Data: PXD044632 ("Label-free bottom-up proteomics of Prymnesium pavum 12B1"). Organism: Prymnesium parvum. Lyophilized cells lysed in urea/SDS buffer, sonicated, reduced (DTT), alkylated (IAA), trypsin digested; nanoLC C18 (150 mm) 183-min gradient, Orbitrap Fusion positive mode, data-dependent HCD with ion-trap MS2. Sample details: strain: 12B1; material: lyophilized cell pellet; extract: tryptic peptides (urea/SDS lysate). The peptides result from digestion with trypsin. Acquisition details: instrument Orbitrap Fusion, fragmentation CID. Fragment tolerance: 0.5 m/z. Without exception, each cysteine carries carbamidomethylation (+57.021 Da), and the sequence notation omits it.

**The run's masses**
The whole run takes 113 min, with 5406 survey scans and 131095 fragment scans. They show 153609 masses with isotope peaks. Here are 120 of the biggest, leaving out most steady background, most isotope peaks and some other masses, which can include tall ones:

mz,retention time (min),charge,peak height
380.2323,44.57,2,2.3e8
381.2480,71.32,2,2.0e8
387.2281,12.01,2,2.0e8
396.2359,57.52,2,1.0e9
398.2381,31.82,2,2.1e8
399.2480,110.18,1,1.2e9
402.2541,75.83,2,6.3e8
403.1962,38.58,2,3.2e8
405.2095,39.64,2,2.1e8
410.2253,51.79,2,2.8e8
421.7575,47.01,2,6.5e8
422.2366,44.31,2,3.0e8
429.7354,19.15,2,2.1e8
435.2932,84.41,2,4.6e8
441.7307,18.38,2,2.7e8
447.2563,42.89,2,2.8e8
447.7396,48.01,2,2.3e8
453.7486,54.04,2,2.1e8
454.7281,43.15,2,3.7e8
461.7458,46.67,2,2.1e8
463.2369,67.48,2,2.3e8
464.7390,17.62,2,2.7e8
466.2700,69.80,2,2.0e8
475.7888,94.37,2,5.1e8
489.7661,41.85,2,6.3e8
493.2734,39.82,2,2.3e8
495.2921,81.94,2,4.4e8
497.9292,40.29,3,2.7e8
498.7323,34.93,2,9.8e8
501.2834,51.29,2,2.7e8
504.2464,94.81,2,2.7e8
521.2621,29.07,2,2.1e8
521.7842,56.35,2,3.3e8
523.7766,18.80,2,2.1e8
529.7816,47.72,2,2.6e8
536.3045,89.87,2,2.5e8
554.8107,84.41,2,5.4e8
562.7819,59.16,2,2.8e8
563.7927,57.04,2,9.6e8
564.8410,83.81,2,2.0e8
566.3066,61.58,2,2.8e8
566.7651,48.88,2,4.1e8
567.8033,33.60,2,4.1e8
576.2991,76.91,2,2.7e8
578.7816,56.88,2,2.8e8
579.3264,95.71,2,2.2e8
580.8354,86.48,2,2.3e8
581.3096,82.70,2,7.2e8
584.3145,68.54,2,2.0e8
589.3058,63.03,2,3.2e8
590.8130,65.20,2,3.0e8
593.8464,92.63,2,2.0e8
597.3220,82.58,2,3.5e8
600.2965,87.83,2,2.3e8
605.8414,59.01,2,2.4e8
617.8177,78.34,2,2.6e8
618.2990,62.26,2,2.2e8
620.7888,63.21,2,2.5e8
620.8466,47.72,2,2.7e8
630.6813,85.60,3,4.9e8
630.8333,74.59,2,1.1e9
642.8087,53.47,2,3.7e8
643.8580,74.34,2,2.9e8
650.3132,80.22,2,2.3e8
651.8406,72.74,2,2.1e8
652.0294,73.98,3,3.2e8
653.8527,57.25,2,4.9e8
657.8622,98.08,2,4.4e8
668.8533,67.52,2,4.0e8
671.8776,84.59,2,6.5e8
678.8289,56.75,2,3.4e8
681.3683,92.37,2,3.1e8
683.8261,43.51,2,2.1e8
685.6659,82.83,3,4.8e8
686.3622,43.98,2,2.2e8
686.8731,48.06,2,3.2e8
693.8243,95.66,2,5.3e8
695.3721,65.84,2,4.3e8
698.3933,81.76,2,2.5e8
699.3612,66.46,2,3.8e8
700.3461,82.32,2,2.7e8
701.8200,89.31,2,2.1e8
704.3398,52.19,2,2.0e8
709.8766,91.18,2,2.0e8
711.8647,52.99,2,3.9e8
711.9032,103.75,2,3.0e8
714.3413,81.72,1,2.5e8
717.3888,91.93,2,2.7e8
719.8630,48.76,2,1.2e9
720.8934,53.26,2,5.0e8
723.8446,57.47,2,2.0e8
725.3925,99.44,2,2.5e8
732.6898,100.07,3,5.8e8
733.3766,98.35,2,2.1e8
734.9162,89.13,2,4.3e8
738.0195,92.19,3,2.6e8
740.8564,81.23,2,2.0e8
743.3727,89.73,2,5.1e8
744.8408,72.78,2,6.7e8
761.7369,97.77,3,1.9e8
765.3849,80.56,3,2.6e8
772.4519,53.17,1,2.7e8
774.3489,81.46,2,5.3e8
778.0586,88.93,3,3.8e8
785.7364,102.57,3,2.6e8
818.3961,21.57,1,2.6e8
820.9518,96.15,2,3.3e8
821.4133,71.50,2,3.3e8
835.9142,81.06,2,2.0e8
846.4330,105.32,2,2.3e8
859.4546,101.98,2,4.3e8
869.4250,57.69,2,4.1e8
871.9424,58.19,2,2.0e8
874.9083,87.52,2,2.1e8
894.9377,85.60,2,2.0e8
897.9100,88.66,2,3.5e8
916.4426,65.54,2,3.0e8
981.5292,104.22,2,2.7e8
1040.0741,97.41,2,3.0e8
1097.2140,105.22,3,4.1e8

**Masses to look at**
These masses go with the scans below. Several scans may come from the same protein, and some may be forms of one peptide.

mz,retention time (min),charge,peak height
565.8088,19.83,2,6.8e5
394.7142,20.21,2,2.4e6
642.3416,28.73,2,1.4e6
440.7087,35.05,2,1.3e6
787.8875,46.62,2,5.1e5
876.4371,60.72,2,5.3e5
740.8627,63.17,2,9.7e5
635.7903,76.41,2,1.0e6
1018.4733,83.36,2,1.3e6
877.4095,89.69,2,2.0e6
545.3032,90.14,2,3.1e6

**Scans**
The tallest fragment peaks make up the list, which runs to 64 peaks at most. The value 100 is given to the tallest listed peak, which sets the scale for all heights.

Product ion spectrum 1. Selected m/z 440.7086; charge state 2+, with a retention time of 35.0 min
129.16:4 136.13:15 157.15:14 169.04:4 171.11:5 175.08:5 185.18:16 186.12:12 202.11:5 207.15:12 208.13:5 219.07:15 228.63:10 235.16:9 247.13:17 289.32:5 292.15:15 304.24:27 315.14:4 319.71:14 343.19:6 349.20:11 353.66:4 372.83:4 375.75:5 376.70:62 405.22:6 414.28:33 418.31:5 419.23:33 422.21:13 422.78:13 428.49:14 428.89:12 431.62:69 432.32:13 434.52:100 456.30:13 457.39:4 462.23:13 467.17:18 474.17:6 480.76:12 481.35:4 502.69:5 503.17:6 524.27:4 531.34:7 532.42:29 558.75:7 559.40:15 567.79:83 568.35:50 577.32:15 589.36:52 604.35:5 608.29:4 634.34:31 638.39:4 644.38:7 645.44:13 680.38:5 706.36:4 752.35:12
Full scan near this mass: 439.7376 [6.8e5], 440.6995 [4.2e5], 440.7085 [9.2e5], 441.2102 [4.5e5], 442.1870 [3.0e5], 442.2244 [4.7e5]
Best match: AGYGLDER
Reliability: very strong, 99%
Protein: RRM domain-containing protein (AB1Y20_007863, A0AB34IT88)
Peaks accounted for: precursor-H2O^2 431.62; y6^2 376.70; y5 589.36; y3 419.23; y4 532.42; y2 304.24; b3 292.15; b6-H2O 559.40; Y immonium 136.13; b6 577.32; y1-H2O 157.15; b5 462.23; y6 752.35; b4 349.20; y7^2 405.22; y1 175.08; b2 129.16; b7 706.36

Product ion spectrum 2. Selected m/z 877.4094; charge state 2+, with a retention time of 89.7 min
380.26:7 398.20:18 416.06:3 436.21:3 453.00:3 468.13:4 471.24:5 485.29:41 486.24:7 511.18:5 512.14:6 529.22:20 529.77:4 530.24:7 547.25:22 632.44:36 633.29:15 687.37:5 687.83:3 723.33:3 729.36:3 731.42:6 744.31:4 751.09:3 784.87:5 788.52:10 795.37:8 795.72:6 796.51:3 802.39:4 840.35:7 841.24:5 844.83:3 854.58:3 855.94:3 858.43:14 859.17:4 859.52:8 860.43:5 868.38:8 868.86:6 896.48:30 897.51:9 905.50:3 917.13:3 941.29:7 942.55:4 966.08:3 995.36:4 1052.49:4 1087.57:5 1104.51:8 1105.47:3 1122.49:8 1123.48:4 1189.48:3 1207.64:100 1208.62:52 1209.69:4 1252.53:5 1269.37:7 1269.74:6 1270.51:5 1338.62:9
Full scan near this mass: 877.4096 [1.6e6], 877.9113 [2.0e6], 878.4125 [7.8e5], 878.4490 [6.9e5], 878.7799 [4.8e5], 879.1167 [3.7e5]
Best match: EGTQMPDVTYFPNVR
Reliability: very strong, 99%
Protein: Acetoacetate--CoA ligase (AB1Y20_007478, A0AB34IV47)
Peaks accounted for: y10 1207.64; y10 iso1 1208.62; y4 485.29; y5 632.44; y7 896.48; b5 547.25; b5-H2O 529.22; b4-H2O 398.20; y5 iso1 633.29; b8 858.43; y7 iso1 897.51; y11 1338.62; b10-H2O 1104.51; precursor-H2O^2 868.38; b10 1122.49; y6 795.37; y4 iso1 486.24; b8-H2O 840.35; b11-NH3 1252.53; b10 iso1 1123.48

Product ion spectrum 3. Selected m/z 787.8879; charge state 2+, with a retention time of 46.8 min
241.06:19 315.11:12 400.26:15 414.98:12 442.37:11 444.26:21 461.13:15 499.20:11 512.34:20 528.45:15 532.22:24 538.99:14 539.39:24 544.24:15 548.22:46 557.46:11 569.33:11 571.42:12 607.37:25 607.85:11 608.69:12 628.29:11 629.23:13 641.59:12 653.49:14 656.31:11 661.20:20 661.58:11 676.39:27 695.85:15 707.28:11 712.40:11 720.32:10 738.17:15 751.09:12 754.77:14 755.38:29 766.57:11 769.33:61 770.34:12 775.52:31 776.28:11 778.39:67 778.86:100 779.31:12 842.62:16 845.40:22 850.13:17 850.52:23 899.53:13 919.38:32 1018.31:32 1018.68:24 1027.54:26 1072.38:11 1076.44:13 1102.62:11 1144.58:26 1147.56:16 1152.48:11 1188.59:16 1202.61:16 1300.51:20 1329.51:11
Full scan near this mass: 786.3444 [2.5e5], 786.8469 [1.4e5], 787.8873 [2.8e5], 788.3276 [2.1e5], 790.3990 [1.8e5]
Best match: ATEAALNEVQSSGAAR
Reliability: very strong, 99%
Protein: Uncharacterized protein (AB1Y20_002735, A0AB34JBN0)
Peaks accounted for: precursor-H2O^2 778.86; y6 548.22; y10 1018.31; y8 775.52; y7 676.39; b10 1027.54; b6-H2O 539.39; b5 444.26; y12 1202.61; y5 461.13; b7-H2O 653.49; b9 899.53; b14 1329.51; b6 557.46

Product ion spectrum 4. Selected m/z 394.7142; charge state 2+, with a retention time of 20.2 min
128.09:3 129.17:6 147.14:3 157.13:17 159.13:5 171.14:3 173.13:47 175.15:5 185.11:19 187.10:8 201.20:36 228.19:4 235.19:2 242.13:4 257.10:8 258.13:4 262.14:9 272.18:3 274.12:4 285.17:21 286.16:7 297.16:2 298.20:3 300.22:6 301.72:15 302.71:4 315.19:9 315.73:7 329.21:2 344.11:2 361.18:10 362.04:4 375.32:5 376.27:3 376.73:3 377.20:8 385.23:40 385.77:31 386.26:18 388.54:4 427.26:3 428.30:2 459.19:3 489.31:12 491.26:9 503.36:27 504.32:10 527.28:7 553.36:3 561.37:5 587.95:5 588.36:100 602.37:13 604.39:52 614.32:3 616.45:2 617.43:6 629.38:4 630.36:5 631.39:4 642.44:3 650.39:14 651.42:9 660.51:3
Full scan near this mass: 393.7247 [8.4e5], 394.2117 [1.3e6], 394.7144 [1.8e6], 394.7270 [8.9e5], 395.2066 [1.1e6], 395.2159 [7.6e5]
Best match: AEVQSVR
Reliability: weak, 60%
Other possibilities: AEGGVLSR [very weak, 10%]; GEIQVSR [very weak, 10%]
Peaks accounted for, assuming the first: y5 588.36; a2 173.13; precursor-H2O^2 385.23; b2 201.20; y1-H2O 157.13; y4 489.31; y3 361.18; y2-NH3 257.10; b3 300.22; y1 175.15; y2 274.12; b6 614.32; a3 272.18

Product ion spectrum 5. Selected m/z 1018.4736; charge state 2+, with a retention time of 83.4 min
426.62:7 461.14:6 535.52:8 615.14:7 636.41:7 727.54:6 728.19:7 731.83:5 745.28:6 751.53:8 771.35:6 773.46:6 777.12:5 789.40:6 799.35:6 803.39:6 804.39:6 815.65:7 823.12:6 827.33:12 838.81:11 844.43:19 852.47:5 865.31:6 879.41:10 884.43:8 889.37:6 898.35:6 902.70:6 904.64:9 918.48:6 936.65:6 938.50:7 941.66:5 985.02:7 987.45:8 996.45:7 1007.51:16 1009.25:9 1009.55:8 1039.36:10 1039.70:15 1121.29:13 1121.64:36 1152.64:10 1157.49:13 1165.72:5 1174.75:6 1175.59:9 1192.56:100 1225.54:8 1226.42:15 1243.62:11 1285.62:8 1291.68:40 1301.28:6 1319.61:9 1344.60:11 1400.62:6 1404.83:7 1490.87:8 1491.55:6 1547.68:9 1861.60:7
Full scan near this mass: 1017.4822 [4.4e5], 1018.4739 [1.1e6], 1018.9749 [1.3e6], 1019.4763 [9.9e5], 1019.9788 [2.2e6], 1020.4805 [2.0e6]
Best match: AEANDMLVANQQDTNVFR
Reliability: very strong, 99%
Protein: IFT81 calponin homology domain-containing protein (AB1Y20_018309, A0AB34JN06)
Peaks accounted for: y10 1192.56; y11 1291.68; y9 1121.64; b8 844.43; y8 1007.51; b11 1157.49; b8-NH3 827.33; y7 879.41; y10-NH3 1175.59; precursor-H2O^2 1009.25; b12 1285.62; y12 1404.83; b6-NH3 615.14; b7-NH3 728.19; y5 636.41; b7 745.28; y16^2 918.48; b13 1400.62; b9-NH3 898.35

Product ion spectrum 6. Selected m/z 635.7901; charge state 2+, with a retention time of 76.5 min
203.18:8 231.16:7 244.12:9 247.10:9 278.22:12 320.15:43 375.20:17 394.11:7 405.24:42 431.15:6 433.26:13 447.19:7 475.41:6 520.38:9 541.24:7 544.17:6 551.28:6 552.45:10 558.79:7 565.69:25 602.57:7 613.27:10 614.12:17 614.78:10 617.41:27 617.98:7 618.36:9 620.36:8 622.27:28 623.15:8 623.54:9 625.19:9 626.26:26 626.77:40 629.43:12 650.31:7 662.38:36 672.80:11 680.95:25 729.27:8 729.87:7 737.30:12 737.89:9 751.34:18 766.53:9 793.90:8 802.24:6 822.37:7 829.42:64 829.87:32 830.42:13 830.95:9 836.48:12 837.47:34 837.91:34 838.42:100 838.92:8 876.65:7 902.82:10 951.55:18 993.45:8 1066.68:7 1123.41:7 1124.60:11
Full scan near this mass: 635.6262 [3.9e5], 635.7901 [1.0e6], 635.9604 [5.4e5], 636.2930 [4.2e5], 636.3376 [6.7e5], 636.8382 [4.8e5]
Best match: FGDISDCVVMK
Reliability: very strong, 99%
Protein: RRM domain-containing protein (AB1Y20_007863, A0AB34IT88)
Peaks accounted for: y7 838.42; b3 320.15; a4 405.24; precursor-H2O^2 626.77; y6 751.34; y8 951.55; b4 433.26; y2 278.22; b10 1124.60; b5 520.38; b9 993.45; y10 1123.41

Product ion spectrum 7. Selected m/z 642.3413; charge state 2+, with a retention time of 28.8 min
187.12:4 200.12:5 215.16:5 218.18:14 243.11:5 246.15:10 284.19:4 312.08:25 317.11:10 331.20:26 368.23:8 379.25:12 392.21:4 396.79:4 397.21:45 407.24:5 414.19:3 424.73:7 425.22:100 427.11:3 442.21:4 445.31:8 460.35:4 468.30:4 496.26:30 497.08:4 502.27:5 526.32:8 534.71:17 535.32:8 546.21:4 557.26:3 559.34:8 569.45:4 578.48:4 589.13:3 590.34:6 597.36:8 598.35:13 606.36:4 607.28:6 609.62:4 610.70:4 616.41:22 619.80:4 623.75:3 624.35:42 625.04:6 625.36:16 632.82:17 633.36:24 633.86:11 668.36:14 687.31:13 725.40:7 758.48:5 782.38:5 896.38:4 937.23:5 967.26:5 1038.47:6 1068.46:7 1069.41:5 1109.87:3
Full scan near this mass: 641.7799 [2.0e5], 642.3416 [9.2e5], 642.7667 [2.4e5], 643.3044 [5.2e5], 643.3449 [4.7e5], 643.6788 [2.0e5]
Best match: AAAAAAVAAGGGGAAAR
Reliability: very strong, 99%
Protein: Uncharacterized protein (AB1Y20_002735, A0AB34JBN0)
Peaks accounted for: precursor-H2O^2 633.36; y8 616.41; b9 668.36; y9 687.31; y3 317.11; y2 246.15; y7 559.34; b8 597.36; y5 445.31; b7 526.32; b10 725.40; b15 1038.47; y6 502.27; y10 758.48; b11 782.38; b13 896.38

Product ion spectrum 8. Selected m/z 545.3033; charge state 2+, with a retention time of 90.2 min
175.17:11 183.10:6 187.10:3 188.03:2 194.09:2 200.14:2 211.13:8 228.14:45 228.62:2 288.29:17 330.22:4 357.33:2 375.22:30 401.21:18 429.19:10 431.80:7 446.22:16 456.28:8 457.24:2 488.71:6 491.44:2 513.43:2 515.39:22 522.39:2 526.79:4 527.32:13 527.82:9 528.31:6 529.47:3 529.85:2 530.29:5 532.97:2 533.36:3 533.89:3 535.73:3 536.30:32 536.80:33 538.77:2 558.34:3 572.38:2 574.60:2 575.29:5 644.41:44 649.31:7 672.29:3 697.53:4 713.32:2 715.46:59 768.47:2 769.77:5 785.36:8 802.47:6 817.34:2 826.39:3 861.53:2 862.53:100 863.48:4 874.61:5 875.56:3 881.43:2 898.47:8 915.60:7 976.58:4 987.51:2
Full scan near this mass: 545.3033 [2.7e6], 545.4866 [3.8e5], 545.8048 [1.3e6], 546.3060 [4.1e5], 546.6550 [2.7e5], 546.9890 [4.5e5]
Best match: LNFAENLLR
Reliability: very strong, 99%
Protein: Acetoacetate--CoA ligase (AB1Y20_007478, A0AB34IV47)
Peaks accounted for: y7 862.53; y6 715.46; b2 228.14; y5 644.41; precursor-H2O^2 536.30; b3 375.22; y4 515.39; y3 401.21; y2 288.29; b4 446.22; y1 175.17; b4-NH3 429.19; b8-NH3 898.47; b7-NH3 785.36; b2-NH3 211.13; b8 915.60; y7^2 431.80; b7 802.47; b5 575.29; y8 976.58; y7 iso1 863.48; y6-H2O 697.53; b5-NH3 558.34; b6-NH3 672.29; b3-H2O 357.33; a2 200.14

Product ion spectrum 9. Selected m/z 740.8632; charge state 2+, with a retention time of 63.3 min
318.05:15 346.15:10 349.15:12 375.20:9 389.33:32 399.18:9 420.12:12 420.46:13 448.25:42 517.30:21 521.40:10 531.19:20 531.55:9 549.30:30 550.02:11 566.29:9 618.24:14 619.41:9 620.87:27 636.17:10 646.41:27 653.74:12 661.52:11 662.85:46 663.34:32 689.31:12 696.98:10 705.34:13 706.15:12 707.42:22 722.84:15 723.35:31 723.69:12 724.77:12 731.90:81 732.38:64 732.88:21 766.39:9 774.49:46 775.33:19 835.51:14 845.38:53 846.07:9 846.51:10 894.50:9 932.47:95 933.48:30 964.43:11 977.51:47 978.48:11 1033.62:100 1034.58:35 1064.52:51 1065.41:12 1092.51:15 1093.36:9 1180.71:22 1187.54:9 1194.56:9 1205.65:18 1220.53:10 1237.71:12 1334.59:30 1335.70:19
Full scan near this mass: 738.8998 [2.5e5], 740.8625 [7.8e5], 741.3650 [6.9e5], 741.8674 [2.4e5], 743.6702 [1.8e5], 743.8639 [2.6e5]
Best match: GVSGFTSAQEQLEK
Reliability: very strong, 99%
Protein: IFT81 calponin homology domain-containing protein (AB1Y20_018309, A0AB34JN06)
Peaks accounted for: y9 1033.62; y8 932.47; precursor-H2O^2 731.90; y7 845.38; y6 774.49; y12^2 662.85; b5 448.25; y9 iso1 1034.58; y3 389.33; b13 1334.59; y8 iso1 933.48; b6 549.30; y5 646.41; y10 1180.71; b8 707.42; y4 517.30; y6 iso1 775.33; b13 iso1 1335.70; b12 1205.65; b11 1092.51; b9 835.51; b7-H2O 618.24; y11 1237.71; b8-H2O 689.31; b10 964.43; a6 521.40; b11 iso1 1093.36; b12-H2O 1187.54

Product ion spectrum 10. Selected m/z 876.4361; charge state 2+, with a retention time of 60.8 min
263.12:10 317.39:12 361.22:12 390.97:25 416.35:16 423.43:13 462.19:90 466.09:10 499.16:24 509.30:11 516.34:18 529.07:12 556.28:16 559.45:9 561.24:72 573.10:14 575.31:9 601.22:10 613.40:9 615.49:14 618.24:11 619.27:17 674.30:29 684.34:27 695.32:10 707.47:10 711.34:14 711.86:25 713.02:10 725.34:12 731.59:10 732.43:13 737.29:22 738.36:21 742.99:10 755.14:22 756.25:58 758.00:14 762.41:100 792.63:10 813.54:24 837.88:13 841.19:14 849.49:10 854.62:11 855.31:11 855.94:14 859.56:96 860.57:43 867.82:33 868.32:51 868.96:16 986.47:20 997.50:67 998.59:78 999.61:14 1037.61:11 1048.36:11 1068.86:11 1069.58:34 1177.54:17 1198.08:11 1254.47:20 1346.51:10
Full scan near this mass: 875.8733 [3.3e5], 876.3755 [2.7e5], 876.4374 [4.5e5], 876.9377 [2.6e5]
Best match: LGCPAGGAAPPVETVEAR
Reliability: strong, 90%
Protein: Protein-tyrosine sulfotransferase (AB1Y20_016606, A0AB34ID39)
Peaks accounted for: y11-H2O^2 561.24; y9 997.50; precursor-NH3^2 868.32; precursor-H2O^2 867.82; b8 684.34; b5 499.16; b9-H2O 737.29; b13 1177.54; b6 556.28; y15^2 711.34; b12 1048.36; y5 575.31

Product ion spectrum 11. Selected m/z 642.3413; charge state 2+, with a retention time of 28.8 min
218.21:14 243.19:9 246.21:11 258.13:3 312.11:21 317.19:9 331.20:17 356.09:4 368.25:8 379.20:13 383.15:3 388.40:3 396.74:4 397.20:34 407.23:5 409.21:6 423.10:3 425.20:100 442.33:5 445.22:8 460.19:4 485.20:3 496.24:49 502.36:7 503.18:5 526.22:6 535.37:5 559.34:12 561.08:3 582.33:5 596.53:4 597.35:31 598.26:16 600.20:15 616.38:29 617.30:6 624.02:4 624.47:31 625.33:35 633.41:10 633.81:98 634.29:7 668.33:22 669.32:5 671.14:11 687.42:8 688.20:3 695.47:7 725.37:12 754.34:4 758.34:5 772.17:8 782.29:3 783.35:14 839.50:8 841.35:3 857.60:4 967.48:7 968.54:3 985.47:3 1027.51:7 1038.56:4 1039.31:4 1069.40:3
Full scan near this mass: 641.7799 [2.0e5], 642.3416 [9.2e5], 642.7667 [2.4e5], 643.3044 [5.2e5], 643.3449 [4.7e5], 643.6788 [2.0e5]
The same precursor as scan 7 and at about the same time. Recurring here: that scan's y2, y3, y5, y6, y7, y8, y9 and y10.
Best match: AAAAAAVAAGGGGAAAR
Reliability: very strong, 99%
Protein: Uncharacterized protein (AB1Y20_002735, A0AB34JBN0)
Peaks accounted for: b8 597.35; y8 616.38; b9 668.33; b10 725.37; y7 559.34; y2 246.21; precursor-H2O^2 633.41; y3 317.19; b12 839.50; y9 687.42; y5 445.22; y6 502.36; b14 967.48; b7 526.22; y8 iso1 617.30; b6-H2O 409.21; y10 758.34; y11 857.60; b15 1038.56; b5 356.09; b14 iso1 968.54; y6-NH3 485.20; y4 388.40

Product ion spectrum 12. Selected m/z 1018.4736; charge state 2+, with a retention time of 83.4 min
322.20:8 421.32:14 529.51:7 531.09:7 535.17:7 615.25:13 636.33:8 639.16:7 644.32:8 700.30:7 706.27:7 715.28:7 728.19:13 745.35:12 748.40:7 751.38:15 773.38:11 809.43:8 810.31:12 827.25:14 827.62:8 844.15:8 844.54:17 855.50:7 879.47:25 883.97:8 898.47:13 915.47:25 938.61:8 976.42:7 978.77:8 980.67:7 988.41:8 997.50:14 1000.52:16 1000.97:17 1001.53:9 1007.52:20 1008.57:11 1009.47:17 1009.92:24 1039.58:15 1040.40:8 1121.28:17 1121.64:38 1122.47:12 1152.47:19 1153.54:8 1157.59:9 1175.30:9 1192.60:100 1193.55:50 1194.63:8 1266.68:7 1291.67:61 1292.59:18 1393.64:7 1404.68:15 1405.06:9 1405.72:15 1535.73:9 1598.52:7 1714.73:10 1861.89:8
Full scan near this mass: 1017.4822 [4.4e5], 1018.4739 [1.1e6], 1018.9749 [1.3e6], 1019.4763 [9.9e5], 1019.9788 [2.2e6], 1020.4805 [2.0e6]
Same precursor as scan 5 and at about the same time. Recurring here: scan 5's b11, y5, y7, y8, y9, y10, y11 and y12.
Best match: AEANDMLVANQQDTNVFR
Reliability: very strong, 99%
Protein: IFT81 calponin homology domain-containing protein (AB1Y20_018309, A0AB34JN06)
Peaks accounted for: y10 1192.60; y11 1291.67; y10 iso1 1193.55; y9 1121.64; b9 915.47; y7 879.47; y8 1007.52; y11 iso1 1292.59; precursor-H2O^2 1009.47; b8 844.54; y6 751.38; y12 1404.68; b8-NH3 827.25; y3 421.32; b9-NH3 898.47; b7-NH3 728.19; b6-NH3 615.25; b7 745.35; y9 iso1 1122.47; y8 iso1 1008.57; b16 1714.73; y13 1535.73; b11 1157.59; y2 322.20; b17 1861.89; y5 636.33

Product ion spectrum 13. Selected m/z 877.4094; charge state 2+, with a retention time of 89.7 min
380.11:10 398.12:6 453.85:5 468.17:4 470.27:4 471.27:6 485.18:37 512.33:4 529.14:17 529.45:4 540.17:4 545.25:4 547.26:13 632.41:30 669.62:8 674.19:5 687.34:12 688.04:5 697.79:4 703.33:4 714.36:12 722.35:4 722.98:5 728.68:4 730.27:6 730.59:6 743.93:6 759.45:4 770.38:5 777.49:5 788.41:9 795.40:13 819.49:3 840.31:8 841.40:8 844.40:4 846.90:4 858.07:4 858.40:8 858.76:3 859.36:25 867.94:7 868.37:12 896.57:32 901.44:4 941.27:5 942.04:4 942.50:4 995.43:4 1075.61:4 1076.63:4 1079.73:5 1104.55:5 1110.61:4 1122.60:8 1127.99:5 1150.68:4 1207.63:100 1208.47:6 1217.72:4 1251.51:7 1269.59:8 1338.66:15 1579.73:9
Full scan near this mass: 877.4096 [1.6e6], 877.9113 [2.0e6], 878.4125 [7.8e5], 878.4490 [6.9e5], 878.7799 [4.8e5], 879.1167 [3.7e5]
Same precursor as scan 2 and at about the same time. Recurring here: that scan's b8, b10, y4, y5, y6, y7, y10 and y11.
Best match: EGTQMPDVTYFPNVR
Reliability: very strong, 99%
Protein: Acetoacetate--CoA ligase (AB1Y20_007478, A0AB34IV47)
Peaks accounted for: y10 1207.63; y4 485.18; y7 896.57; y5 632.41; b5-H2O 529.14; y11 1338.66; y6 795.40; b5 547.26; precursor-H2O^2 868.37; b14 1579.73; b8 858.40; b11 1269.59; b10 1122.60; b8-H2O 840.31; b11-H2O 1251.51; b4-H2O 398.12; y10 iso1 1208.47; b10-H2O 1104.55; y6-H2O 777.49; b7 759.45; y9 1110.61

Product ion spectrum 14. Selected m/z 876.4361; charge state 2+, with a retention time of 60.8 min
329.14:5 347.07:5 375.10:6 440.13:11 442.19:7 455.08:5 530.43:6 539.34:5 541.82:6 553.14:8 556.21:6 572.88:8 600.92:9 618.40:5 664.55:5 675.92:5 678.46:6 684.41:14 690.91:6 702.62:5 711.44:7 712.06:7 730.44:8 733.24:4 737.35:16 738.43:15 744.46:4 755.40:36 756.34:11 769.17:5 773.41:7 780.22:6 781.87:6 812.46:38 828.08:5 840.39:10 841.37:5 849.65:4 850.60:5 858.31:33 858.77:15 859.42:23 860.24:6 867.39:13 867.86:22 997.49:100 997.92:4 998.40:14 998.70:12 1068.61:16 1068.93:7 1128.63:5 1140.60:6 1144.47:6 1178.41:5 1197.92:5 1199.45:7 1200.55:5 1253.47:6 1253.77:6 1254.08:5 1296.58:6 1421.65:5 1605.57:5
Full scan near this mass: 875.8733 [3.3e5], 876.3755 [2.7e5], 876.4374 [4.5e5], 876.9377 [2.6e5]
The same precursor as scan 10 and at about the same time. Recurring here: that scan's b6, b8, y9 and y15^2.
Best match: LGCPAGGAAPPVETVEAR
Reliability: strong, 90%
Protein: Protein-tyrosine sulfotransferase (AB1Y20_016606, A0AB34ID39)
Peaks accounted for: y9 997.49; b9 755.40; y10 1068.61; b9-H2O 737.35; b8 684.41; precursor-H2O^2 867.39; b9 iso1 756.34; y15^2 711.44; b6 556.21; y3 375.10; y13 1253.77; y15 1421.65

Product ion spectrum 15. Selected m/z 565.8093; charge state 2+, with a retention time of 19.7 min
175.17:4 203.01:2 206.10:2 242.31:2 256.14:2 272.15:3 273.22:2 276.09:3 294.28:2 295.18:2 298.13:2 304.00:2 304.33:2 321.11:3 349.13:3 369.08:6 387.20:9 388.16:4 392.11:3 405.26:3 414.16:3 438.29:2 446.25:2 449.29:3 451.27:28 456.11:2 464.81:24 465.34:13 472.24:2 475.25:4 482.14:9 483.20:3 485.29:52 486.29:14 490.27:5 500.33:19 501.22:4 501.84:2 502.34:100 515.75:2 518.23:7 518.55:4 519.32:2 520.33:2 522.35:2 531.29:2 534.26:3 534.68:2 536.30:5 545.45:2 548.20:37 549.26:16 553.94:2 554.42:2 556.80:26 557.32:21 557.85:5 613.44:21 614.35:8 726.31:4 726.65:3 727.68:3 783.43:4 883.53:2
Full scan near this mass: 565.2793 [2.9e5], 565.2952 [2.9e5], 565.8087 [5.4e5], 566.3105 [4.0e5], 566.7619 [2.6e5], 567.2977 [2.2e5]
Best match: SDTTLKPGGVR
Reliability: very strong, 99%
Protein: Acetoacetate--CoA ligase (AB1Y20_007478, A0AB34IV47)
Peaks accounted for: y5 485.29; precursor-H2O^2 556.80; y9^2 464.81; y6 613.44; b5-H2O 500.33; y5 iso1 486.29; b4-H2O 387.20; y6 iso1 614.35; b5 518.23; b8-NH3 783.43; b5-H2O iso1 501.22; a3 276.09; b3 304.00; b2 203.01

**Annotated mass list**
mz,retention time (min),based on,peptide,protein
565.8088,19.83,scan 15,SDTTLKPGGVR,Acetoacetate--CoA ligase (A0AB34IV47)
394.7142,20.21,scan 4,AEVQSVR (uncertain),-
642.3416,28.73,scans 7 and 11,AAAAAAVAAGGGGAAAR,Uncharacterized protein (A0AB34JBN0)
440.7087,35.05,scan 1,AGYGLDER,RRM domain-containing protein (A0AB34IT88)
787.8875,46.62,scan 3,ATEAALNEVQSSGAAR,Uncharacterized protein (A0AB34JBN0)
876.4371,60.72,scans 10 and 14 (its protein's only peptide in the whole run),LGCPAGGAAPPVETVEAR,Protein-tyrosine sulfotransferase (A0AB34ID39) (rests on one peptide)
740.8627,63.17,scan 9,GVSGFTSAQEQLEK,IFT81 calponin homology domain-containing protein (A0AB34JN06)
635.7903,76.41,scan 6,FGDISDCVVMK,RRM domain-containing protein (A0AB34IT88)
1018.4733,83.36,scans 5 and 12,AEANDMLVANQQDTNVFR,IFT81 calponin homology domain-containing protein (A0AB34JN06)
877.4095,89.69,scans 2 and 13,EGTQMPDVTYFPNVR,Acetoacetate--CoA ligase (A0AB34IV47)
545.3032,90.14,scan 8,LNFAENLLR,Acetoacetate--CoA ligase (A0AB34IV47)

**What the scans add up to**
- Scans 1 and 6: 2 peptides of RRM domain-containing protein (AB1Y20_007863, A0AB34IT88). These scans cover residues 132-142 and 556-563 of its 747 residues.
- Scans 2, 8, 13 and 15: 3 peptides of Acetoacetate--CoA ligase (AB1Y20_007478, A0AB34IV47). These scans cover residues 112-135 and 574-584 of its 709 residues.
- Scans 3, 7 and 11: 2 peptides of Uncharacterized protein (AB1Y20_002735, A0AB34JBN0). These scans cover residues 678-694 and 920-935 of its 1782 residues.
- Scans 5, 9 and 12: 2 peptides of IFT81 calponin homology domain-containing protein (AB1Y20_018309, A0AB34JN06). These scans cover residues 453-466 and 659-676 of its 697 residues.